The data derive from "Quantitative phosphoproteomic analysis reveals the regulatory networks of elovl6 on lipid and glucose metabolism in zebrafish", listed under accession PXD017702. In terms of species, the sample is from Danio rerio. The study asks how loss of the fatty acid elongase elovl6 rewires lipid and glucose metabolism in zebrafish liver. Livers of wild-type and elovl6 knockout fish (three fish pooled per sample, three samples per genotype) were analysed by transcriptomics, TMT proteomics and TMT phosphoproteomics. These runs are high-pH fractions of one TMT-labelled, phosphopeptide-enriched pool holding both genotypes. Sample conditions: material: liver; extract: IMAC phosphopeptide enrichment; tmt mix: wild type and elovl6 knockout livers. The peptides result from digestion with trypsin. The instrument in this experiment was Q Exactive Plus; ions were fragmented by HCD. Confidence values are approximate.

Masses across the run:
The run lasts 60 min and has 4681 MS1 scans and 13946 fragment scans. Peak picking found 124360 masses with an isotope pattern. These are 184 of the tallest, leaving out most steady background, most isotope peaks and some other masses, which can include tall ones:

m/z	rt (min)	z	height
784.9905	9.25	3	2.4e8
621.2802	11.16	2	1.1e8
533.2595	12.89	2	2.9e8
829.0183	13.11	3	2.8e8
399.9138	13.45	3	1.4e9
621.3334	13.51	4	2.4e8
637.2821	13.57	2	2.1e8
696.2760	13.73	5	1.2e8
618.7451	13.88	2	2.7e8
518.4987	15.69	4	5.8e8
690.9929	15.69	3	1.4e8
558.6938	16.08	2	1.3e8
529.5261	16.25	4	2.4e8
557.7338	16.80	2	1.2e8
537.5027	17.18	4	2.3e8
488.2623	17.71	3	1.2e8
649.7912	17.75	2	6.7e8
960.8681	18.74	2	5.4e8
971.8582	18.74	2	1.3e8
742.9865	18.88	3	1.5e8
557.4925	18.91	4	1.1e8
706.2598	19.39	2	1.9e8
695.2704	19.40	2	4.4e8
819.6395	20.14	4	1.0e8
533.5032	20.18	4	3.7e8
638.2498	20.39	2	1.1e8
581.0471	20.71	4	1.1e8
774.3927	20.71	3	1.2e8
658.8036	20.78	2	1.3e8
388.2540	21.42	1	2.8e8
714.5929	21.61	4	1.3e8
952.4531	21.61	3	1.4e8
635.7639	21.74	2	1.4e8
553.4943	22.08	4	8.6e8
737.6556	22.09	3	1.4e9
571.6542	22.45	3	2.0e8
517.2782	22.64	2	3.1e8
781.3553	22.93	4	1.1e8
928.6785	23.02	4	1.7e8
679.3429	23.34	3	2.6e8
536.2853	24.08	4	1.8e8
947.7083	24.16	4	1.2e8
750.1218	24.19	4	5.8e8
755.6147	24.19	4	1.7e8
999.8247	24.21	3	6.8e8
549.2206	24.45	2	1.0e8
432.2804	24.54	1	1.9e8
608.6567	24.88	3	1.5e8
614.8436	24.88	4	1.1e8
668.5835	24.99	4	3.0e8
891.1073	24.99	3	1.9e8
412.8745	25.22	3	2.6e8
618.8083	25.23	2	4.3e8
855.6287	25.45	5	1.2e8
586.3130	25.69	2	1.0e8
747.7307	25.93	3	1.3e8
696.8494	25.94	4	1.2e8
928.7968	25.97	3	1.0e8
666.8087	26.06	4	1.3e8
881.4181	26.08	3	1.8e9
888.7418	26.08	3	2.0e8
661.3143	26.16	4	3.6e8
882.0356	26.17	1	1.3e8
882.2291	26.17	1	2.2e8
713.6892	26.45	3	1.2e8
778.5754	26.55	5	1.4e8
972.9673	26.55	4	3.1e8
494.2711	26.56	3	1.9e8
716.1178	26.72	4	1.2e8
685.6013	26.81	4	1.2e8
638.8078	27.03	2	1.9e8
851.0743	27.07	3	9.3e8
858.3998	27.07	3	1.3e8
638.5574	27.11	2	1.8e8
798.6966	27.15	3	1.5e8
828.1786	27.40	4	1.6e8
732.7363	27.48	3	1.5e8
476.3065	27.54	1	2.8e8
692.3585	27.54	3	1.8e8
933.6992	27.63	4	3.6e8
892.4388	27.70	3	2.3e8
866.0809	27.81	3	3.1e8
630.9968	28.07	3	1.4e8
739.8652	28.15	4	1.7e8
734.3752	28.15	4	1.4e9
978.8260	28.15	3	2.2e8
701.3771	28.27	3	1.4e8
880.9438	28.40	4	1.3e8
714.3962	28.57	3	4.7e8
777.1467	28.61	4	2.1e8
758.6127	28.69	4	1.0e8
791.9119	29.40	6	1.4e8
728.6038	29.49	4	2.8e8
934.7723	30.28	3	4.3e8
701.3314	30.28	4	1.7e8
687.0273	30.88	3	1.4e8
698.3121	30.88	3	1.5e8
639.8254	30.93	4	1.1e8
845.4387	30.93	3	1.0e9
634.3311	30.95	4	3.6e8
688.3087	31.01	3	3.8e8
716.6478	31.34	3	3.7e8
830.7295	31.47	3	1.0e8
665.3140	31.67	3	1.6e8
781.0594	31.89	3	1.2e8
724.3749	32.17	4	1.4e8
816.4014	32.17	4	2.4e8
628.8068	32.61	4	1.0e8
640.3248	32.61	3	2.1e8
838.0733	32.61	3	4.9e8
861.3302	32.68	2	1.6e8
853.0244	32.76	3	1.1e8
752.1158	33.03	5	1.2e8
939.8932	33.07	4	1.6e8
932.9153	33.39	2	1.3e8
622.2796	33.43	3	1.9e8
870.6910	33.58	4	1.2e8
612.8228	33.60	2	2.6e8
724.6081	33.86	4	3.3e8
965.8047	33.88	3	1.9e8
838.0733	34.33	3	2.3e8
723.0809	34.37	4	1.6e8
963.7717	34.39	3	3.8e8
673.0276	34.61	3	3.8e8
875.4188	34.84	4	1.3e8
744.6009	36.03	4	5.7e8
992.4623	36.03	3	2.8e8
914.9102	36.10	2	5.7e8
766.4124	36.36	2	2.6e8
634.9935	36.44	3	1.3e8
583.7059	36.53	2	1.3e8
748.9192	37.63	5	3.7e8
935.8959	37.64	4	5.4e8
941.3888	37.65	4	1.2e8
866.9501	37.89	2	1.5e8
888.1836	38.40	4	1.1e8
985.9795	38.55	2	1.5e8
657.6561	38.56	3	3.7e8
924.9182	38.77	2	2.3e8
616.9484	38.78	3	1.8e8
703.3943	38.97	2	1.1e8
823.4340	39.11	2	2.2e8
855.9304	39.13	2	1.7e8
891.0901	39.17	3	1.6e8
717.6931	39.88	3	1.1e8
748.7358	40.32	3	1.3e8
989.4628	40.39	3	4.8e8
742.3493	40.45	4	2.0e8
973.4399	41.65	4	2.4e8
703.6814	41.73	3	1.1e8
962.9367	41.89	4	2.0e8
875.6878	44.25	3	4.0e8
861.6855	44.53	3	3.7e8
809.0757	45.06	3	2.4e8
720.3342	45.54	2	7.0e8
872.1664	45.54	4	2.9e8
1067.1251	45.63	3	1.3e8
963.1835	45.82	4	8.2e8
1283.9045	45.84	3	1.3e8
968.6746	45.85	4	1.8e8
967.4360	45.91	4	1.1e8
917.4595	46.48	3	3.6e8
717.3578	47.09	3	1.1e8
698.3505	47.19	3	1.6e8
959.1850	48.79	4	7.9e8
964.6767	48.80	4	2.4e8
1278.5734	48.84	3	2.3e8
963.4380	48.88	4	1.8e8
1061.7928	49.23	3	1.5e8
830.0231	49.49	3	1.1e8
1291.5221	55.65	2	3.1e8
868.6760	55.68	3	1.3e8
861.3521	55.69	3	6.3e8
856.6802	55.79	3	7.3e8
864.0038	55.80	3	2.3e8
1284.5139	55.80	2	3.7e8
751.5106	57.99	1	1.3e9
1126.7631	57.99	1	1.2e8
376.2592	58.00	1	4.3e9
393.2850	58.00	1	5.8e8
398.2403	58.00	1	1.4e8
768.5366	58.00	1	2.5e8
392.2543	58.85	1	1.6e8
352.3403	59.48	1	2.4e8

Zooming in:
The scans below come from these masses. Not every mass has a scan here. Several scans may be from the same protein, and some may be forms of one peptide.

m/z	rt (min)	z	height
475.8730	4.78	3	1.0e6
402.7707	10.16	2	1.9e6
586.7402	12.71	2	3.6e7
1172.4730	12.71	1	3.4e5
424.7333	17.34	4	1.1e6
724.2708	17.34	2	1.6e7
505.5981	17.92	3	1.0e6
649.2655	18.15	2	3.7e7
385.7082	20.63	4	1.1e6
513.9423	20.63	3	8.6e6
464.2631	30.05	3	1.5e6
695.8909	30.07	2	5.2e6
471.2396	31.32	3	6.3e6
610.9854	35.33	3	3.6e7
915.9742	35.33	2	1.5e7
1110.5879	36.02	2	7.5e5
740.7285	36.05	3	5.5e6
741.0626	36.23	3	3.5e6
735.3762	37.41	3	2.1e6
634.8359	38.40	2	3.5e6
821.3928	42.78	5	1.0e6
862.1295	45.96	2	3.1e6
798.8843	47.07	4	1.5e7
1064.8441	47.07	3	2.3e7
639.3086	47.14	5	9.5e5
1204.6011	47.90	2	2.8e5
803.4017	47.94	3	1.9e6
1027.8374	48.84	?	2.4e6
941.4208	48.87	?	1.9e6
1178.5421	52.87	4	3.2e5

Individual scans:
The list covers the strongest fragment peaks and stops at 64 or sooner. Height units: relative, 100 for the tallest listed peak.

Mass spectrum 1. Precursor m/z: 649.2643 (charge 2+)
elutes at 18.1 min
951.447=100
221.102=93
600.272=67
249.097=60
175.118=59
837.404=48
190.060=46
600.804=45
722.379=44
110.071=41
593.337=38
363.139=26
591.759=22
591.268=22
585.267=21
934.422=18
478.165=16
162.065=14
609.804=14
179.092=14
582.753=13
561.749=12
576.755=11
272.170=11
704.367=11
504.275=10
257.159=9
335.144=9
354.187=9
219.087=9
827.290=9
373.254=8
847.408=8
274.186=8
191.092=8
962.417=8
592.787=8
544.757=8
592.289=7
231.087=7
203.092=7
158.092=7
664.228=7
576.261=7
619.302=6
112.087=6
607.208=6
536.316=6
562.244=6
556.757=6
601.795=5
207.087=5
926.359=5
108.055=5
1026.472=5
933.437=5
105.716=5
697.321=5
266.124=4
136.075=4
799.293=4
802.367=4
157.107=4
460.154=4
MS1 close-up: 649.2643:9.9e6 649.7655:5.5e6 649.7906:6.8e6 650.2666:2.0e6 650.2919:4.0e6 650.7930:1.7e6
Possible sequences: {"(ac)-S(ph)HNDEGYVVR": "99%"}
Source protein: Heterogeneous nuclear ribonucleoprotein H3 isoform X1 (hnrnph3, A0AC58H244)
Assigned peaks: 110.07 immonium H; 112.09 immonium R-NH3; 136.08 immonium Y; 157.11 y1-H2O; 158.09 y1-NH3; 175.12 y1; 249.10 b2-H3PO4; 257.16 y2-NH3; 274.19 y2; 363.14 b3-H3PO4; 373.25 y3; 478.17 b4-H3PO4; 536.32 y4; 544.76 y9++; 593.34 y5; 600.27 precursor-H3PO4++; 607.21 b5-H3PO4; 664.23 b6-H3PO4; 704.37 y6-H2O; 722.38 y6; 827.29 b7-H3PO4; 837.40 y7; 926.36 b8-H3PO4; 933.44 y8-H2O; 934.42 y8-NH3; 951.45 y8

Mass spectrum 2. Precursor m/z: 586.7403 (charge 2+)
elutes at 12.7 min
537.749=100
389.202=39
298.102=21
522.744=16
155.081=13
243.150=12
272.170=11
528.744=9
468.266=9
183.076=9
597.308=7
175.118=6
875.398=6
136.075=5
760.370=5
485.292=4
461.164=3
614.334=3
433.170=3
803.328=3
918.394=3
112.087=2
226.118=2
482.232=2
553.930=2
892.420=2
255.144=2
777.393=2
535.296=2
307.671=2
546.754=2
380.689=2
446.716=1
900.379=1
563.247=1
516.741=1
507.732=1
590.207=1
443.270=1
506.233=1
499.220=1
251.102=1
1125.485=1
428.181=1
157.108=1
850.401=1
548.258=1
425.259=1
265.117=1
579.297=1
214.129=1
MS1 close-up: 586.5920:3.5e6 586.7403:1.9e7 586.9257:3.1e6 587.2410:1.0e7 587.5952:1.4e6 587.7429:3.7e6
Possible sequences: {"(ac)-S(ph)ADYEGRPR": "99%"}
Source protein: RNA helicase (eif4a1b, Q7ZU67)
Assigned peaks: 112.09 immonium R-NH3; 136.08 immonium Y; 157.11 y1-H2O; 175.12 y1; 183.08 b2-H3PO4; 214.13 internal GR; 243.15 y4++; 255.14 y2-NH3; 272.17 y2; 298.10 b3-H3PO4; 307.67 y5++; 380.69 y6-NH3++; 389.20 y6++; 446.72 y7++; 461.16 b4-H3PO4; 468.27 y4-NH3; 482.23 y8++; 485.29 y4; 506.23 internal YEGR; 537.75 precursor-H3PO4++; 590.21 b5-H3PO4; 597.31 y5-NH3; 614.33 y5; 760.37 y6-NH3; 777.39 y6; 803.33 b7-H3PO4; 875.40 y7-NH3; 892.42 y7; 900.38 b8-H3PO4

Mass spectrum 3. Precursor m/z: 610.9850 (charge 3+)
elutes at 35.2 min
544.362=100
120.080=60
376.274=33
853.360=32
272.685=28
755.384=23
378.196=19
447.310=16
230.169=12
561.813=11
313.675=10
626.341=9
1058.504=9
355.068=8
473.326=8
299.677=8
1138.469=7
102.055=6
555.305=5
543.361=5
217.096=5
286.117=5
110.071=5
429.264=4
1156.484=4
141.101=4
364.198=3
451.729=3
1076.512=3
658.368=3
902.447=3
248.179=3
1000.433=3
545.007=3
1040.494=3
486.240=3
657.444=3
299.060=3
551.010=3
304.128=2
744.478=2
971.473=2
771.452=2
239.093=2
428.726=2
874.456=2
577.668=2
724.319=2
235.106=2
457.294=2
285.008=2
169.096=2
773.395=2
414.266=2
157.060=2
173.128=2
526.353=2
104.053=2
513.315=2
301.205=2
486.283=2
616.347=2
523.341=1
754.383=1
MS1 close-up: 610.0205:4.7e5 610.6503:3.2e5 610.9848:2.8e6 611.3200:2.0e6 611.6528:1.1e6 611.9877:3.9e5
Possible sequences: {"(tmt)-AQGS(ph)AEFSSLPAK(tmt)": "99%"}
Source protein: Epidermal growth factor receptor pathway substrate 15 (eps15, F1QIJ6)
Assigned peaks: 102.06 immonium E; 120.08 immonium F; 141.10 internal PA-CO; 169.10 internal PA; 217.10 internal FS-H2O; 230.17 whole tag; 235.11 internal FS; 272.69 y3++; 301.21 b1; 376.27 y1; 429.26 b2; 447.31 y2; 486.28 b3; 526.35 y3-H2O; 544.36 y3; 555.31 b4-H3PO4; 626.34 b5-H3PO4; 657.44 y4; 724.32 b5; 744.48 y5; 755.38 b6-H3PO4; 853.36 b6; 902.45 b7-H3PO4; 1000.43 b7; 1076.51 b9-H3PO4; 1156.48 b9-H2O

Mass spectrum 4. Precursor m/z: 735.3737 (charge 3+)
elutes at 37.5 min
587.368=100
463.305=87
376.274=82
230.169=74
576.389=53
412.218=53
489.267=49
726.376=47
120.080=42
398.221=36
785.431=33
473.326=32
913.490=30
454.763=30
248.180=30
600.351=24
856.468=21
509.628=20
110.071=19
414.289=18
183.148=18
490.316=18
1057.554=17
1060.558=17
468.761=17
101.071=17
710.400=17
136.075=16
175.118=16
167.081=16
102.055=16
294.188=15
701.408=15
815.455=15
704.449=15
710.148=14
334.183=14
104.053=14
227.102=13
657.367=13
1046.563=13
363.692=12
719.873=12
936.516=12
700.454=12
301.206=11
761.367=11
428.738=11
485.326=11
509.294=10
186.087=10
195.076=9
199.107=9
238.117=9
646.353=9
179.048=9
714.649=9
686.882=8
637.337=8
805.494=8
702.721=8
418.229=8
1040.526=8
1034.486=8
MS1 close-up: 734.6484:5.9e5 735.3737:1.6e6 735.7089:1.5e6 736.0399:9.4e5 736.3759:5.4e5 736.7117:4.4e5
Possible sequences: {"(tmt)-AIADGQAGFGS(ph)DTQLSK(tmt)": "95%"}
Source protein: YTH domain-containing family protein 3 isoform X1 (ythdf3, A0AC58IPH3)
Assigned peaks: 101.07 immonium Q; 120.08 immonium F; 230.17 whole tag; 301.21 b1; 376.27 y1; 414.29 b2; 463.31 y2; 485.33 b3; 576.39 y3; 600.35 b4; 657.37 b5; 704.45 y4; 785.43 b6; 805.49 y5; 856.47 b7; 913.49 b8; 1046.56 y8-H3PO4; 1060.56 b9

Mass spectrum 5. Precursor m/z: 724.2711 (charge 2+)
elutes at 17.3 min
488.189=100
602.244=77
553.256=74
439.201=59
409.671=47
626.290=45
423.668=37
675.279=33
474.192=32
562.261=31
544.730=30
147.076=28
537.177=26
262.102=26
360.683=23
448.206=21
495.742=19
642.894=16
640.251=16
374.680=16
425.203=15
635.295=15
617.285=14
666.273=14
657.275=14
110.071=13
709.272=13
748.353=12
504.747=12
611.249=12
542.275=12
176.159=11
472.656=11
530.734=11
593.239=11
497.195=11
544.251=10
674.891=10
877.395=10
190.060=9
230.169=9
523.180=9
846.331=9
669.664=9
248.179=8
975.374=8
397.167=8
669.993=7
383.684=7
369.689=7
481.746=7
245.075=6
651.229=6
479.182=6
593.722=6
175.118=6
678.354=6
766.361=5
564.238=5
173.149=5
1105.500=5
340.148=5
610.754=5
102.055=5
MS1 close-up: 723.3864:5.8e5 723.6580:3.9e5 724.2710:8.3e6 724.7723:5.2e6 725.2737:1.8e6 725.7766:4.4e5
Possible sequences: {"(tmt)-S(ph)QDS(ph)HELDQ": "99%"}
Source protein: Tyrosine aminotransferase (tat, A0A8N1TQ92)
Assigned peaks: 102.06 immonium E; 110.07 immonium H; 147.08 y1; 230.17 whole tag; 245.08 y2-NH3; 262.10 y2; 397.17 b1; 423.67 b5-H3PO4++; 472.66 b5++; 488.19 b6-H3PO4++; 537.18 b6++; 542.28 b3-H3PO4; 544.73 b7-H3PO4++; 593.72 b7++; 602.24 b8-H3PO4++; 640.25 b3; 651.23 b8++; 675.28 precursor-H3PO4++; 709.27 b4-H3PO4; 846.33 b5-H3PO4; 975.37 b6-H3PO4

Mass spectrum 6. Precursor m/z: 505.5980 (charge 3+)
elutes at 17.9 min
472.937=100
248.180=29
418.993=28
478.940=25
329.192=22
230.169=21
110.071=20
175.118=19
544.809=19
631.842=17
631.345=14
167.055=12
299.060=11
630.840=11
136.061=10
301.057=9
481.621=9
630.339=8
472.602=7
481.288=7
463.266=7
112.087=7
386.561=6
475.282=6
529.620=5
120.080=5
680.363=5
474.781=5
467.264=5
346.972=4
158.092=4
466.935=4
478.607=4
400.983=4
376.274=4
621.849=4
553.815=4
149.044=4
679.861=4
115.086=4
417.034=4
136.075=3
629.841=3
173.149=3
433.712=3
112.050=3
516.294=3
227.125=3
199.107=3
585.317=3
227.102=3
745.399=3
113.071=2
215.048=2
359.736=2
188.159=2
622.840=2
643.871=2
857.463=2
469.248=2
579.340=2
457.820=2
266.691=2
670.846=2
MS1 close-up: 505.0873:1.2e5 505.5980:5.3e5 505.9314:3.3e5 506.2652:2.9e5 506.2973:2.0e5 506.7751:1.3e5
Possible sequences: {"(tmt)-MK(tmt)TEAS(ph)PGR": "45%"}
Source protein: Arginine/serine-rich protein 1 (rsrp1, Q1ECZ9), if the peptide is right
Assigned peaks: 112.09 immonium R-NH3; 158.09 y1-NH3; 175.12 y1; 230.17 whole tag; 329.19 y3; 359.74 b2++; 469.25 y5-H3PO4; 472.94 precursor-H3PO4+++; 474.78 b4++; 475.28 b4++ isotope; 544.81 b6-H3PO4++; 621.85 b8-H3PO4++

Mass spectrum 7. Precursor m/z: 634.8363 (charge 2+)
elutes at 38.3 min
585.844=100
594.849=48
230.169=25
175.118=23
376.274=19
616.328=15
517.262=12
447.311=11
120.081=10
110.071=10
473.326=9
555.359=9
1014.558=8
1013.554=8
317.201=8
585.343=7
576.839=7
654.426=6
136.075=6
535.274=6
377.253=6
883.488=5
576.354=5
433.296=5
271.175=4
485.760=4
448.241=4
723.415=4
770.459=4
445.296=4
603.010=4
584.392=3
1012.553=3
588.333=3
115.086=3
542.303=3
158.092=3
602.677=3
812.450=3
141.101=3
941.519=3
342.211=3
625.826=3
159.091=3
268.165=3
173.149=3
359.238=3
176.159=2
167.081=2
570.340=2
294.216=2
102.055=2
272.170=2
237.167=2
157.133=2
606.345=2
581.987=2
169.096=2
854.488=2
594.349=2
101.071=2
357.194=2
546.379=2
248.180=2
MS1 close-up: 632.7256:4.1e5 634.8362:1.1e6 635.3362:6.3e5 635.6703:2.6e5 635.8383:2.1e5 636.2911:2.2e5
Possible sequences: {"(tmt)-SMS(ph)VPVALR": "99%"}
Source protein: mitogen-activated protein kinase kinase kinase (si:ch211-1i11.3, A0A2R8QB27)
Assigned peaks: 158.09 y1-NH3; 175.12 y1; 230.17 whole tag; 268.17 internal PVA; 271.18 y2-NH3; 317.20 b1; 342.21 y3-NH3; 359.24 y3; 448.24 b2; 517.26 b3-H3PO4; 555.36 y5; 585.84 precursor-H3PO4++; 616.33 b4-H3PO4; 625.83 precursor-H2O++; 654.43 y6; 812.45 b6-H3PO4; 854.49 y8-H3PO4; 883.49 b7-H3PO4

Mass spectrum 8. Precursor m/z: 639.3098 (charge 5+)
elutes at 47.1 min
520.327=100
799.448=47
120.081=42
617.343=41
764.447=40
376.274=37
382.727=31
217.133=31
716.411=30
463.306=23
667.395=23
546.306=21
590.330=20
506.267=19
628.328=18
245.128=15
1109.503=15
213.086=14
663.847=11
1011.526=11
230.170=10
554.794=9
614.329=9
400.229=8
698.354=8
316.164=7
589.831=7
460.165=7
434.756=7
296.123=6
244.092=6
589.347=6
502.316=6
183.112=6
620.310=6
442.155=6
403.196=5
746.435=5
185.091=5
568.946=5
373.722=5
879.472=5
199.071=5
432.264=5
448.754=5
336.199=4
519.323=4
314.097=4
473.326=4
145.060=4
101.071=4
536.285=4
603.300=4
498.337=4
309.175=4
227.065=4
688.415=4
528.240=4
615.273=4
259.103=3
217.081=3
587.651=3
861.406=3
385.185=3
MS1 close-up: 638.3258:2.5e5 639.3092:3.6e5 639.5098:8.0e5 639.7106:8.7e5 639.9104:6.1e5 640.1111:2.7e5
Possible sequences: {"(tmt)-TTNAVT(ph)PDPFASSSGNLQDTDPFGSK(tmt)": "90%"}
Source protein: Epidermal growth factor receptor pathway substrate 15 (eps15, F1QIJ6)
Assigned peaks: 101.07 immonium Q; 120.08 immonium F; 145.06 internal SG; 185.09 internal PD-CO; 199.07 internal DT-H2O; 213.09 internal PD; 217.08 internal DT; 217.13 internal PF-CO; 230.17 whole tag; 244.09 internal QD; 245.13 internal PF; 259.10 internal SGN; 316.16 internal PFA; 373.72 y5-H2O++; 376.27 y1; 382.73 y5++; 403.20 internal PFAS; 432.26 b2; 460.17 internal QDTD; 463.31 y2; 502.32 y3-H2O; 520.33 y3; 528.24 internal PDPFA; 546.31 b3; 589.35 a4; 603.30 y9-H2O++; 615.27 internal PDPFAS; 617.34 b4; 667.40 y4; 688.42 a5; 716.41 b5; 746.44 y5-H2O; 764.45 y5; 799.45 b6-H3PO4; 879.47 y6; 1011.53 b8-H3PO4; 1109.50 b8

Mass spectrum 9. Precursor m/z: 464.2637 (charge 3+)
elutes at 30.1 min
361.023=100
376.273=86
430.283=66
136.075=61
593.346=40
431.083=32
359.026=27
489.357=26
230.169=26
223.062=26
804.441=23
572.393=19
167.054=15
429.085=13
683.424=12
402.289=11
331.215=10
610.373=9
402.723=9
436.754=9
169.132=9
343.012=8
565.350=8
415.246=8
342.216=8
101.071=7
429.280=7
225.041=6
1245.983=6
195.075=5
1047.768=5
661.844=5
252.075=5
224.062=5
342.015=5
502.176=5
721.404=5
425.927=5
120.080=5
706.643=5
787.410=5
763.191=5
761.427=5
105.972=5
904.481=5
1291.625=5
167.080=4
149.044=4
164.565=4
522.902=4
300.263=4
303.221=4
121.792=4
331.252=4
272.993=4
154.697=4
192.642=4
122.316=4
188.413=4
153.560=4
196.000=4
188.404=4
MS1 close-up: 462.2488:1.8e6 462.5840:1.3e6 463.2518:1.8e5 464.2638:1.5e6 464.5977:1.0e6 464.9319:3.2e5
Possible sequences: {"(tmt)-TVYQT(ph)LK(tmt)": "95%"}
Source protein: Oxysterol-binding protein (osbp, A0AB32TLT7)
Assigned peaks: 101.07 immonium Q; 136.08 immonium Y; 230.17 whole tag; 303.22 a1; 331.22 b1; 376.27 y1; 402.29 a2; 430.28 b2; 489.36 y2; 565.35 a3; 572.39 y3-H3PO4; 593.35 b3; 721.40 b4; 804.44 b5-H3PO4

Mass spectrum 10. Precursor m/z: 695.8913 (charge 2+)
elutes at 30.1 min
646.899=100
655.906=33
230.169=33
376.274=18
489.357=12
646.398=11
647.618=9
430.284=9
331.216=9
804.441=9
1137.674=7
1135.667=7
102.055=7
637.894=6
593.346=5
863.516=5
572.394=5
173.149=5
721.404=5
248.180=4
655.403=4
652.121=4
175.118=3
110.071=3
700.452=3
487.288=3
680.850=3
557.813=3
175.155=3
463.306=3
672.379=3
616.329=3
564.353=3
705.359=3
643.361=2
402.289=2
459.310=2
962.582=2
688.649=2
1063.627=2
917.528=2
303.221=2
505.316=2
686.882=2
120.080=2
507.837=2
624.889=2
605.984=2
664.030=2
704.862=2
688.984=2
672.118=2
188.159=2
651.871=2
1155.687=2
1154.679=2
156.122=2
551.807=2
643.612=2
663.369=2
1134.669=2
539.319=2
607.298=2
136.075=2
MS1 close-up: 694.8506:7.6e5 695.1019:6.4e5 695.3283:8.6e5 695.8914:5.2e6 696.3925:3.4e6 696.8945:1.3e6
The same neutral mass as scan 9, in a different charge state and at about the same time. Shared peaks include scan 9's b1, b2, b3, b4, y1 and y2.
Possible sequences: {"(tmt)-TVYQT(ph)LK(tmt)": "95%"}
Source protein: Oxysterol-binding protein (osbp, A0AB32TLT7)
Assigned peaks: 136.08 immonium Y; 230.17 whole tag; 303.22 a1; 331.22 b1; 376.27 y1; 402.29 a2; 430.28 b2; 489.36 y2; 572.39 y3-H3PO4; 593.35 b3; 646.90 precursor-H3PO4++; 686.88 precursor-H2O++; 700.45 y4-H3PO4; 721.40 b4; 804.44 b5-H3PO4; 863.52 y5-H3PO4; 917.53 b6-H3PO4; 962.58 y6-H3PO4

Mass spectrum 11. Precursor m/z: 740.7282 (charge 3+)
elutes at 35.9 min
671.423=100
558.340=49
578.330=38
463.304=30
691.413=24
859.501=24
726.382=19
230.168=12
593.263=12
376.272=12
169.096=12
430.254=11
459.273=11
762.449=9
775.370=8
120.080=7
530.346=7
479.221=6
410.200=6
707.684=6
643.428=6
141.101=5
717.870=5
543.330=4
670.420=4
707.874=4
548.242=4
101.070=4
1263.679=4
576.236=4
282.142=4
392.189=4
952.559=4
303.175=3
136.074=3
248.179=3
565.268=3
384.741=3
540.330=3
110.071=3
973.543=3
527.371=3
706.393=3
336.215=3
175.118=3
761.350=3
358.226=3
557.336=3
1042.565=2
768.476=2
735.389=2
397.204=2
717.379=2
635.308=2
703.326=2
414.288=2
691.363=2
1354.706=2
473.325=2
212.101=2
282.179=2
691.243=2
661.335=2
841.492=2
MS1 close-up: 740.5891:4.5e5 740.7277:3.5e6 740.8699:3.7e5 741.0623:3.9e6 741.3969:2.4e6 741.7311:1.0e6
Possible sequences: {"(tmt)-GATVLPPSQS(ph)NPAIDSK(tmt)": "95%"}
Source protein: Oxysterol-binding protein (osbp, A0AB32TLT7)
Assigned peaks: 101.07 immonium Q; 141.10 internal PA-CO; 169.10 internal PA; 212.10 internal NP; 230.17 whole tag; 282.14 internal PPS; 282.18 internal PAI; 358.23 b2; 376.27 y1; 397.20 internal PAID; 410.20 internal PPSQ; 430.25 y6++; 459.27 b3; 463.30 y2; 530.35 a4; 540.33 b4-H2O; 558.34 b4; 578.33 y3; 643.43 a5; 671.42 b5; 691.24 internal PPSQS(ph)N; 691.41 y4; 726.38 y12-H3PO4++; 762.45 y5; 768.48 b6; 775.37 y12++; 841.49 y6-H2O; 859.50 y6; 952.56 b8; 973.54 y7; 1042.57 y8-H3PO4; 1263.68 b11-H3PO4; 1354.71 y11-H3PO4

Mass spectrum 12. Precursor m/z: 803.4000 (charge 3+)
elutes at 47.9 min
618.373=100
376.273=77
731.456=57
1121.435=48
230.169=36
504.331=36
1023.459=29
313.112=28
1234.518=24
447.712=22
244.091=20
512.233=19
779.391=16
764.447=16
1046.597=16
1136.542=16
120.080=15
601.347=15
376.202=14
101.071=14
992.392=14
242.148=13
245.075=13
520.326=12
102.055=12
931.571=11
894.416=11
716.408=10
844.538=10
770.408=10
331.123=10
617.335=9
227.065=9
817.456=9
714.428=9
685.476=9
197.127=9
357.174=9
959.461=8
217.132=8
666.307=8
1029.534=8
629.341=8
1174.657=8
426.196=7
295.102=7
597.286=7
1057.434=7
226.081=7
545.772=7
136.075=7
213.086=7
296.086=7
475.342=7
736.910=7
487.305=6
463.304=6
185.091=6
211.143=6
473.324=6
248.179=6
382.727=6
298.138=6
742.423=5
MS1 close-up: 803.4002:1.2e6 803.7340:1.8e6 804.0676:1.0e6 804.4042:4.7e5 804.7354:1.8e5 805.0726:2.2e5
Possible sequences: {"(tmt)-M(ox)GYS(ph)LDEIQDSLINQK(tmt)": "99%"}
Source protein: MAP/microtubule affinity-regulating kinase 3 (mark2a, A0A8M3B4V1)
Assigned peaks: 101.07 immonium Q; 102.06 immonium E; 136.08 immonium Y; 227.07 internal DE-H2O; 230.17 whole tag; 242.15 internal IQ; 244.09 internal QD; 245.08 internal DE; 313.11 internal QDS-H2O; 331.12 internal QDS; 357.17 internal IQD; 376.27 y1; 487.31 y2-NH3; 504.33 y2; 597.29 b3; 601.35 y3-NH3; 618.37 y3; 666.31 b4-H3PO4; 714.43 y4-NH3; 731.46 y4; 779.39 b5-H3PO4; 844.54 y5; 894.42 b6-H3PO4; 931.57 y6; 992.39 b6; 1023.46 b7-H3PO4; 1046.60 y7; 1057.43 b7-CH4SO; 1121.44 b7; 1136.54 b8-H3PO4; 1174.66 y8; 1234.52 b8

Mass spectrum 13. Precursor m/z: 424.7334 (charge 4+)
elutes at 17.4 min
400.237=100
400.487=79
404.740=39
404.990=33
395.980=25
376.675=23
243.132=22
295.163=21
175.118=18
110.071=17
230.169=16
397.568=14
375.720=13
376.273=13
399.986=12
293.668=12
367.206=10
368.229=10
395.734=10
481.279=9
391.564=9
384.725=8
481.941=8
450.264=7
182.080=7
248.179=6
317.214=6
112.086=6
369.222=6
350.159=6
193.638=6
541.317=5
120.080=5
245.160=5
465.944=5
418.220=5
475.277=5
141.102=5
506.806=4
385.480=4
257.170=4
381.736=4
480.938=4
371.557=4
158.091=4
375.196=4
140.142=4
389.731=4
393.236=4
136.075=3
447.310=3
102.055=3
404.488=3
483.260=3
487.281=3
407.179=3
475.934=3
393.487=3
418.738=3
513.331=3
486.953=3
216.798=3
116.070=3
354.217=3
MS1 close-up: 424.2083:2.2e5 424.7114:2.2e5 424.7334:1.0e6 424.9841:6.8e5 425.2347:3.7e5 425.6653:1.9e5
Possible sequences: {"(tmt)-RMS(ph)LHETK(tmt)R": "90%"}
Source protein: mitogen-activated protein kinase kinase kinase (si:ch211-1i11.3, A0A2R8QB27)
Assigned peaks: 102.06 immonium E; 110.07 immonium H; 112.09 immonium R-NH3; 158.09 y1-NH3; 175.12 y1; 193.64 b1++; 230.17 whole tag; 293.67 b3-H3PO4++; 317.21 y3++; 381.74 y4++; 400.24 precursor-H3PO4++++; 400.49 precursor-H3PO4++++ isotope; 418.74 b5-H3PO4++; 450.26 y5++; 483.26 b6-H3PO4++; 506.81 y6++; 541.32 y7-H3PO4++

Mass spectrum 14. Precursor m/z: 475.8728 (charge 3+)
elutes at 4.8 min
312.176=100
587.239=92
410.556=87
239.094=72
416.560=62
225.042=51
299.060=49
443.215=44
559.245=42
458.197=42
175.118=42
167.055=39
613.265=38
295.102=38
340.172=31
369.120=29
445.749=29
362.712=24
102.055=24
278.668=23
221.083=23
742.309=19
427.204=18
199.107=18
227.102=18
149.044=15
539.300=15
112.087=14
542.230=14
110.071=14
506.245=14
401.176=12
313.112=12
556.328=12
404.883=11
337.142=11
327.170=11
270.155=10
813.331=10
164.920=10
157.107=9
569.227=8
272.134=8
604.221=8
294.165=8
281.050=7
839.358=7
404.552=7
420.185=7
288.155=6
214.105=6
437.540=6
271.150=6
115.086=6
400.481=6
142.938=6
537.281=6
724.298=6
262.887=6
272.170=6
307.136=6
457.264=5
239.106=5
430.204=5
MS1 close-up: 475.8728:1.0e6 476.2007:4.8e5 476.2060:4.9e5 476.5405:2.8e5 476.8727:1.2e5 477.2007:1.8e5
Possible sequences: {"RDEGEPEADDHR": "99%"}
Source protein: Patatin-like phospholipase domain-containing protein 2 (pnpla2, A0ACD6B5X2)
Assigned peaks: 102.06 immonium E; 110.07 immonium H; 112.09 immonium R-NH3; 157.11 y1-H2O; 175.12 y1; 214.11 y3++; 272.13 b2; 294.17 y2-H2O; 307.14 y5++; 312.18 y2; 401.18 b3; 420.19 y7++; 427.20 y3; 430.20 a4; 458.20 b4; 542.23 y4; 559.25 a5; 569.23 b5-H2O; 587.24 b5; 613.27 y5; 724.30 y6-H2O; 742.31 y6; 813.33 b7; 839.36 y7

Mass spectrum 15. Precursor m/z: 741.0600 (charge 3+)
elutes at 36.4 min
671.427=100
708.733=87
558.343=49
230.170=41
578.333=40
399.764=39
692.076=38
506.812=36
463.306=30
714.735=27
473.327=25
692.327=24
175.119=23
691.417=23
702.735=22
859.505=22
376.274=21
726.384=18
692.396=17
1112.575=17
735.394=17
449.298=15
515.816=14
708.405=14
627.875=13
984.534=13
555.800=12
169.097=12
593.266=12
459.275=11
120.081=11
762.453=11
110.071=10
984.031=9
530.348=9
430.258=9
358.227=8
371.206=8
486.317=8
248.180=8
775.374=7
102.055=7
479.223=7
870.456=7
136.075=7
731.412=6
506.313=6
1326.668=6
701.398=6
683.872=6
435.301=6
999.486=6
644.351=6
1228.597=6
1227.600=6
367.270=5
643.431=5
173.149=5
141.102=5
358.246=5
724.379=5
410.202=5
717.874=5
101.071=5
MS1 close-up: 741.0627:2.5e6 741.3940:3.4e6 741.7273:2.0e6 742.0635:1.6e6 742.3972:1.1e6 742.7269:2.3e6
Possible sequences: {"(tmt)-GATVLPPS(ph)QSNPAIDSK(tmt) selected as M+1": "65%", "(tmt)-GATVLPPSQS(ph)NPAIDSK(tmt) selected as M+1": "30%"}
Source protein: Oxysterol-binding protein (osbp, A0AB32TLT7)
Assigned peaks for the leading candidate: 101.07 immonium Q; 230.17 whole tag; 358.23 b2; 376.27 y1; 430.26 y6++; 459.28 b3; 463.31 y2; 530.35 a4; 558.34 b4; 578.33 y3; 643.43 a5; 671.43 b5; 691.42 y4; 726.38 y12-H3PO4++; 762.45 y5; 775.37 y12++; 859.51 y6

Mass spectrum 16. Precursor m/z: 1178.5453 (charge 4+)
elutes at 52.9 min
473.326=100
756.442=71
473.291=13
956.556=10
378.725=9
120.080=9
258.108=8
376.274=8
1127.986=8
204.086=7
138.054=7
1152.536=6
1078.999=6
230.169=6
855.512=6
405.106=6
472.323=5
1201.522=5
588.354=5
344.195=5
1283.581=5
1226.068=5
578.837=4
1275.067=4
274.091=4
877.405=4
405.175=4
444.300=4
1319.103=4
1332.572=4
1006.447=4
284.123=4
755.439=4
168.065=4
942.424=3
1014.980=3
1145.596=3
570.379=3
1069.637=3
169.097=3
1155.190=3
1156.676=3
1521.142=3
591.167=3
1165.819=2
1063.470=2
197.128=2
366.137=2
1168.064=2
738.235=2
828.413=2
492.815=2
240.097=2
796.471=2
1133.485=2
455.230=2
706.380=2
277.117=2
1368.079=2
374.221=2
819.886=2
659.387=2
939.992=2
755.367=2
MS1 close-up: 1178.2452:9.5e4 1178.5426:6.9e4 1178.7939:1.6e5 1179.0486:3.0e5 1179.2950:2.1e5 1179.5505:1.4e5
Possible sequences: {"(tmt)-GSVPGK(tmt)GDAS(ph)DEDEENEFFDAC(cam)EDVQEFITVPADPK(tmt)": "99%"}
Source protein: Oxysterol-binding protein (osbp, A0AB32TLT7)
Assigned peaks: 120.08 immonium F; 169.10 internal PA; 197.13 internal VP; 230.17 whole tag; 240.10 internal QE-H2O; 258.11 internal QE; 277.12 internal EF; 284.12 internal PAD; 374.22 b2; 376.27 y1; 378.73 y5++; 405.11 internal C(cam)ED; 405.18 internal QEF; 473.29 b3; 473.33 y2; 492.82 b6++; 578.84 b8++; 588.35 y3; 659.39 y4; 706.38 b11-H3PO4++; 755.37 b11++; 756.44 y5; 819.89 b12++; 828.41 b13-H3PO4++; 855.51 y6; 877.41 b13++; 956.56 y7; 1006.45 b15++; 1063.47 b16++; 1069.64 y8; 1079.00 b17-H3PO4++; 1127.99 b17++; 1152.54 b18-H3PO4++; 1156.68 b8; 1201.52 b18++; 1226.07 b19-H3PO4++; 1275.07 b19++; 1283.58 b20-H3PO4++; 1319.10 b21-H3PO4++; 1332.57 b20++; 1368.08 b21++; 1521.14 b24-H3PO4++

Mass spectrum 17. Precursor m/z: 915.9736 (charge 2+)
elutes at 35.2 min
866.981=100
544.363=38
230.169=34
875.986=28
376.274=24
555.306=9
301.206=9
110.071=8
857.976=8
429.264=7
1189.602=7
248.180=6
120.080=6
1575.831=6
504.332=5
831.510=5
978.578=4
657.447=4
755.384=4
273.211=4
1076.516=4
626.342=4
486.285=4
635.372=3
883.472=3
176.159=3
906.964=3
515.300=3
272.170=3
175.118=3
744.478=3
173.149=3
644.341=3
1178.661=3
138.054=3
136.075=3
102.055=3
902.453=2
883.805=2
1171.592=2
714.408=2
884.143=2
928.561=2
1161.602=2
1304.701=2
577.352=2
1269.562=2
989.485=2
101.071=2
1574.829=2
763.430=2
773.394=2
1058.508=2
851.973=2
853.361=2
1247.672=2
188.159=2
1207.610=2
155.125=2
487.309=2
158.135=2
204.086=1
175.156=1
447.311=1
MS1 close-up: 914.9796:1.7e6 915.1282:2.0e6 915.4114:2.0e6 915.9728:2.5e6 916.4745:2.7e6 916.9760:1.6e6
The same neutral mass as scan 3, at another charge and at about the same time. Shared peaks include that scan's b2, b3, b6, y1, y2, y3, y4 and y5.
Possible sequences: {"(tmt)-AQGS(ph)AEFSSLPAK(tmt)": "99%"}
Source protein: Epidermal growth factor receptor pathway substrate 15 (eps15, F1QIJ6)
Assigned peaks: 101.07 immonium Q; 102.06 immonium E; 120.08 immonium F; 230.17 whole tag; 273.21 a1; 301.21 b1; 376.27 y1; 429.26 b2; 447.31 y2; 486.29 b3; 544.36 y3; 555.31 b4-H3PO4; 626.34 b5-H3PO4; 657.45 y4; 744.48 y5; 755.38 b6-H3PO4; 831.51 y6; 853.36 b6; 866.98 precursor-H3PO4++; 902.45 b7-H3PO4; 906.96 precursor-H2O++; 978.58 y7; 989.49 b8-H3PO4; 1076.52 b9-H3PO4; 1178.66 y9; 1189.60 b10-H3PO4; 1247.67 y10-H3PO4; 1269.56 b10-H2O; 1304.70 y11-H3PO4

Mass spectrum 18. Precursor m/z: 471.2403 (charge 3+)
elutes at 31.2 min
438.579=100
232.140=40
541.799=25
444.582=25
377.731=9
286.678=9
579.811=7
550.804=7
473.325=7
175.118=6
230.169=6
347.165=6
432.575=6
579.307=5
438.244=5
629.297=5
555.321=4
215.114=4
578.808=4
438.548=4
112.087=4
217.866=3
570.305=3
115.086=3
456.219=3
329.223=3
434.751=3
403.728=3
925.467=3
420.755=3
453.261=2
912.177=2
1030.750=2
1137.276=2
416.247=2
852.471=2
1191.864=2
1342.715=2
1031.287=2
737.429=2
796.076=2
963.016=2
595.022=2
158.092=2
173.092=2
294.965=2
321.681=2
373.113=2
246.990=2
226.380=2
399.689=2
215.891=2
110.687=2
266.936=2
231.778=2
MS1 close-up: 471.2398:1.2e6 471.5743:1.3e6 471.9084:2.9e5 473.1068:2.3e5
Possible sequences: {"(tmt)-WRLS(ph)NVDGR": "99%"}
Source protein: Terpene cyclase/mutase family member (lss, A4FVM4)
Assigned peaks: 112.09 immonium R-NH3; 158.09 y1-NH3; 175.12 y1; 215.11 y2-NH3; 230.17 whole tag; 232.14 y2; 286.68 b2++; 347.17 y3; 377.73 b4-H3PO4++; 416.25 b1; 434.75 b5-H3PO4++; 438.58 precursor-H3PO4+++; 541.80 b7-H3PO4++; 555.32 b2-NH3; 570.31 b8-H3PO4++; 629.30 y6-H3PO4

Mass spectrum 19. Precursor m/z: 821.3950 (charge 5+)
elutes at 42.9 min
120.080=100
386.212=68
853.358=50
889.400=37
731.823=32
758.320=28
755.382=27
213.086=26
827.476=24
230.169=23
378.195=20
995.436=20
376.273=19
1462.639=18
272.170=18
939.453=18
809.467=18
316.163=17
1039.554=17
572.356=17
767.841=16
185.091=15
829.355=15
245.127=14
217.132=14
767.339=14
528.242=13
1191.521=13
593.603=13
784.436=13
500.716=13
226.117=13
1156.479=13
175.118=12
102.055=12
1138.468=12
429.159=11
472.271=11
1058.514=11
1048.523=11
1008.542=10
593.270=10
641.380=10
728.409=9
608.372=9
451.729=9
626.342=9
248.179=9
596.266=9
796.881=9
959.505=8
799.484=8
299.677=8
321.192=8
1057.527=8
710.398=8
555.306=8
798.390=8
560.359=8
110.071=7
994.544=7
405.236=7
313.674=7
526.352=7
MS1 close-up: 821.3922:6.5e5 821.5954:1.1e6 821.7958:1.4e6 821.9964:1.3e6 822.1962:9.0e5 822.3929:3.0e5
Possible sequences: {"(tmt)-AQGS(ph)AEFSSLPAK(tmt)DSVPDPFAPSSPHQAPC(cam)DPNR": "90%"}
Source protein: Epidermal growth factor receptor pathway substrate 15 (eps15, F1QIJ6)
Assigned peaks: 102.06 immonium E; 110.07 immonium H; 120.08 immonium F; 175.12 y1; 185.09 internal PS; 213.09 internal PD; 217.13 internal PF-CO; 230.17 whole tag; 245.13 internal PF; 316.16 internal PFA; 386.21 y3; 526.35 internal PAK(tmt); 528.24 internal PDPFA; 555.31 b4-H3PO4; 593.27 y16+++; 593.60 y16+++ isotope; 596.27 y10++; 626.34 b5-H3PO4; 641.38 internal PAK(tmt)D; 728.41 internal PAK(tmt)DS; 731.82 y13++; 755.38 b6-H3PO4; 758.32 y6; 767.34 y14++; 767.84 y14++ isotope; 827.48 internal PAK(tmt)DSV; 829.36 y7; 853.36 b6; 889.40 y16++; 939.45 y24+++; 995.44 y18++; 1008.54 b16-H3PO4++; 1048.52 b16-H2O++; 1057.53 b16++; 1156.48 b9-H2O; 1191.52 y10; 1462.64 y13

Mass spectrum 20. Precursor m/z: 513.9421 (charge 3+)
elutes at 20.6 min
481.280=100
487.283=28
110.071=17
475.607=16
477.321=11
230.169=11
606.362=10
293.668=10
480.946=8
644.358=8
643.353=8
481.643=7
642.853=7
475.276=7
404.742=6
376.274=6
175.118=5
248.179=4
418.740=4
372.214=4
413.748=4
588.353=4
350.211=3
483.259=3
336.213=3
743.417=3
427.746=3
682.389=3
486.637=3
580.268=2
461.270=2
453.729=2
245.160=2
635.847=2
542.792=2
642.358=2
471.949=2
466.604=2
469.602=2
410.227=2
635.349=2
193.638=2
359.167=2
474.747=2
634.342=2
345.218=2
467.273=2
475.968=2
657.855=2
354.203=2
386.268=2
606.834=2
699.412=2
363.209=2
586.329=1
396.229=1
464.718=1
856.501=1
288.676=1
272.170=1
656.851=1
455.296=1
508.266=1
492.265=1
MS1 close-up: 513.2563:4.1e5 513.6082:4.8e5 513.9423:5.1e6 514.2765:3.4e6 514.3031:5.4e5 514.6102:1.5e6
Possible sequences: {"(tmt)-RMS(ph)LHETK(tmt)": "99%"}
Source protein: mitogen-activated protein kinase kinase kinase (si:ch211-1i11.3, A0A2R8QB27)
Assigned peaks: 110.07 immonium H; 193.64 b1++; 230.17 whole tag; 293.67 b3-H3PO4++; 350.21 b4-H3PO4++; 363.21 y4-H2O++; 372.21 y4++; 376.27 y1; 386.27 b1; 418.74 b5-H3PO4++; 477.32 y2; 481.28 precursor-H3PO4+++; 483.26 b6-H3PO4++; 508.27 precursor-NH3+++; 586.33 b3-H3PO4; 588.35 y3-H2O; 606.36 y3; 699.41 b4-H3PO4; 743.42 y4; 856.50 y5

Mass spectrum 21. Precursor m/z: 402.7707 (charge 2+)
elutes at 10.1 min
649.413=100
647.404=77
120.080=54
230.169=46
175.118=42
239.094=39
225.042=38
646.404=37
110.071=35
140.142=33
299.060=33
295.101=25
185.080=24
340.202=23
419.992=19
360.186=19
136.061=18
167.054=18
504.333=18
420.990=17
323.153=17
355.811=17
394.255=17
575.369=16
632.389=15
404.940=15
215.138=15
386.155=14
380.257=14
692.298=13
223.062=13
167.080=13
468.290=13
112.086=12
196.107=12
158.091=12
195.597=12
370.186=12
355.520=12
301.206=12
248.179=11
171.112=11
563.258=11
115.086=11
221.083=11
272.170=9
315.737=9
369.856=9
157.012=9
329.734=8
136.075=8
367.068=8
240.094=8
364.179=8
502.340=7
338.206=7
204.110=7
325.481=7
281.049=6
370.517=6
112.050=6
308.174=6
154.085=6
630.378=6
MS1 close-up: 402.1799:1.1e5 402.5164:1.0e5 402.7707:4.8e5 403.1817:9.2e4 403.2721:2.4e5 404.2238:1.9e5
Possible sequences: no reliable match

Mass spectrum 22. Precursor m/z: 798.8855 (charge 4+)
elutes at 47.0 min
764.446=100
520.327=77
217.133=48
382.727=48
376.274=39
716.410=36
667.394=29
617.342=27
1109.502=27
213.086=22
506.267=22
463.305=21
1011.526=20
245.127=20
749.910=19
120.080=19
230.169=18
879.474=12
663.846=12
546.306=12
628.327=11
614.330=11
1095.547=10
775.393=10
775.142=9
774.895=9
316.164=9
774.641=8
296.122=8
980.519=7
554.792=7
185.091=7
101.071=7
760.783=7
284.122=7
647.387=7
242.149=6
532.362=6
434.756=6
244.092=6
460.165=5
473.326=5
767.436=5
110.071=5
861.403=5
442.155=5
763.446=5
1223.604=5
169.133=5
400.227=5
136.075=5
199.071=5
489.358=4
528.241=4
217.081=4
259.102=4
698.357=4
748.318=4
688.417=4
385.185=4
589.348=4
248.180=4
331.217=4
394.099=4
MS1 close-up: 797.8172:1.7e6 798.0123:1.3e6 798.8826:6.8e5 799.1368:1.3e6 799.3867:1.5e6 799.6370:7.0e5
The same neutral mass as scan 8, in a different charge state and at about the same time. Shared peaks include scan 8's b8, y1, y2, y3, y4, y5, y5++ and y6.
Possible sequences: {"(tmt)-TTNAVT(ph)PDPFASSSGNLQDTDPFGSK(tmt)": "99%"}
Source protein: Epidermal growth factor receptor pathway substrate 15 (eps15, F1QIJ6)
Assigned peaks: 101.07 immonium Q; 120.08 immonium F; 185.09 internal PD-CO; 199.07 internal DT-H2O; 213.09 internal PD; 217.08 internal DT; 217.13 internal PF-CO; 230.17 whole tag; 242.15 internal LQ; 244.09 internal QD; 245.13 internal PF; 259.10 internal SGN; 316.16 internal PFA; 331.22 b1; 376.27 y1; 382.73 y5++; 394.10 internal T(ph)PD; 460.17 internal QDTD; 463.31 y2; 520.33 y3; 528.24 internal PDPFA; 546.31 b3; 589.35 a4; 617.34 b4; 667.39 y4; 688.42 a5; 716.41 b5; 764.45 y5; 879.47 y6; 980.52 y7; 1011.53 b8-H3PO4; 1095.55 y8; 1109.50 b8; 1223.60 y9

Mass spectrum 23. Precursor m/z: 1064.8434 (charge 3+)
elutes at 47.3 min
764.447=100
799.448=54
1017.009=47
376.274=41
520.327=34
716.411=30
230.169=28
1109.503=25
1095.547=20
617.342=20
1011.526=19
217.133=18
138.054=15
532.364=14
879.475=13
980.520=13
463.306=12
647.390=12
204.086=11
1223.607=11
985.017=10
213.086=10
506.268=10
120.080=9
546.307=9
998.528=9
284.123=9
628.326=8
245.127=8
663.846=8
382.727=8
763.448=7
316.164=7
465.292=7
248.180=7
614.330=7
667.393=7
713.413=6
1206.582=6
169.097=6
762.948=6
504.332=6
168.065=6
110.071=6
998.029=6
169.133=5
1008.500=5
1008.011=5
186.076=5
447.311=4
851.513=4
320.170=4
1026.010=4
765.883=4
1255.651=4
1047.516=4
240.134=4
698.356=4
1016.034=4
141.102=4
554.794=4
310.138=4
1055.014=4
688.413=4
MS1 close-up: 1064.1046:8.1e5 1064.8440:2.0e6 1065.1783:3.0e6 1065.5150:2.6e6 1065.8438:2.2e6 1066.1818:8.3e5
Same neutral mass as scan 8, at another charge and at about the same time. Recurring here: scan 8's b8, y1, y2, y3, y4, y5, y5++ and y6.
Possible sequences: {"(tmt)-TTNAVT(ph)PDPFASSSGNLQDTDPFGSK(tmt)": "99%"}
Source protein: Epidermal growth factor receptor pathway substrate 15 (eps15, F1QIJ6)
Assigned peaks: 120.08 immonium F; 213.09 internal PD; 217.13 internal PF-CO; 230.17 whole tag; 245.13 internal PF; 310.14 internal PDP; 316.16 internal PFA; 376.27 y1; 382.73 y5++; 463.31 y2; 520.33 y3; 546.31 b3; 617.34 b4; 667.39 y4; 688.41 a5; 716.41 b5; 764.45 y5; 799.45 b6-H3PO4; 879.48 y6; 980.52 y7; 1011.53 b8-H3PO4; 1095.55 y8; 1109.50 b8; 1223.61 y9; 1255.65 b10-H3PO4

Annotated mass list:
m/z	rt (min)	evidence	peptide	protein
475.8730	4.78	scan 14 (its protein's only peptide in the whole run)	RDEGEPEADDHR	pnpla2 (rests on one peptide)
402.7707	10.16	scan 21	unlabelled	-
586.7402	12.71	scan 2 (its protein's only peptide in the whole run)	(ac)-S(ph)ADYEGRPR	eif4a1b (rests on one peptide)
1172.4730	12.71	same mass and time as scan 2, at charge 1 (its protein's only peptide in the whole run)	(ac)-S(ph)ADYEGRPR	eif4a1b (rests on one peptide)
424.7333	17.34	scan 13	(tmt)-RMS(ph)LHETK(tmt)R	si:ch211-1i11.3
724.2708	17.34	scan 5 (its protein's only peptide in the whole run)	(tmt)-S(ph)QDS(ph)HELDQ	tat (rests on one peptide)
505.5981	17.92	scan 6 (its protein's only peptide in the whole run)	(tmt)-MK(tmt)TEAS(ph)PGR (only a guess)	rsrp1, if the peptide is right (rests on one peptide)
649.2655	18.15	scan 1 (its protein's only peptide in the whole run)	(ac)-S(ph)HNDEGYVVR	hnrnph3 (rests on one peptide)
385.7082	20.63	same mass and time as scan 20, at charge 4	(tmt)-RMS(ph)LHETK(tmt)	si:ch211-1i11.3
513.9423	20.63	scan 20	(tmt)-RMS(ph)LHETK(tmt)	si:ch211-1i11.3
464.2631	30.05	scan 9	(tmt)-TVYQT(ph)LK(tmt)	osbp
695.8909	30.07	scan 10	(tmt)-TVYQT(ph)LK(tmt)	osbp
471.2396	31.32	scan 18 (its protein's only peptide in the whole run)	(tmt)-WRLS(ph)NVDGR	lss (rests on one peptide)
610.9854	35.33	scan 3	(tmt)-AQGS(ph)AEFSSLPAK(tmt)	eps15
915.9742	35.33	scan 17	(tmt)-AQGS(ph)AEFSSLPAK(tmt)	eps15
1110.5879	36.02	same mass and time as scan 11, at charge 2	(tmt)-GATVLPPSQS(ph)NPAIDSK(tmt)	osbp
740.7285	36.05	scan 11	(tmt)-GATVLPPSQS(ph)NPAIDSK(tmt)	osbp
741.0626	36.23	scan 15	(tmt)-GATVLPPS(ph)QSNPAIDSK(tmt) selected as M+1 (site uncertain)	osbp
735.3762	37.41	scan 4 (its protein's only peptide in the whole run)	(tmt)-AIADGQAGFGS(ph)DTQLSK(tmt)	ythdf3 (rests on one peptide)
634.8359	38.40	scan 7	(tmt)-SMS(ph)VPVALR	si:ch211-1i11.3
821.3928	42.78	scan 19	(tmt)-AQGS(ph)AEFSSLPAK(tmt)DSVPDPFAPSSPHQAPC(cam)DPNR	eps15
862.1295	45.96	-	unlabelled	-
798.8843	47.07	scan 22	(tmt)-TTNAVT(ph)PDPFASSSGNLQDTDPFGSK(tmt)	eps15
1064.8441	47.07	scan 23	(tmt)-TTNAVT(ph)PDPFASSSGNLQDTDPFGSK(tmt)	eps15
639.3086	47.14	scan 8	(tmt)-TTNAVT(ph)PDPFASSSGNLQDTDPFGSK(tmt)	eps15
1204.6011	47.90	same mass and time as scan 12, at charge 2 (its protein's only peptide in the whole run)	(tmt)-M(ox)GYS(ph)LDEIQDSLINQK(tmt)	mark2a (rests on one peptide)
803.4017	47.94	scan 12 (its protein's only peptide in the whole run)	(tmt)-M(ox)GYS(ph)LDEIQDSLINQK(tmt)	mark2a (rests on one peptide)
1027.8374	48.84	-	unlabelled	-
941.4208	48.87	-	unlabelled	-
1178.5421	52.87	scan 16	(tmt)-GSVPGK(tmt)GDAS(ph)DEDEENEFFDAC(cam)EDVQEFITVPADPK(tmt)	osbp

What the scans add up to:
- Scans 3, 8, 17, 19, 22 and 23: 3 peptides of Epidermal growth factor receptor pathway substrate 15 (eps15, F1QIJ6). These scans cover residues 785-810 and 954-987 of its 1039 residues.
- Scans 7, 13 and 20: 3 peptides of mitogen-activated protein kinase kinase kinase (si:ch211-1i11.3, A0A2R8QB27). These scans cover residues 8-16 and 916-924 of its 1324 residues.
- Scans 9, 10, 11, 15 and 16: 3 peptides of Oxysterol-binding protein (osbp, A0AB32TLT7). These scans cover residues 254-306 and 621-627 of its 832 residues.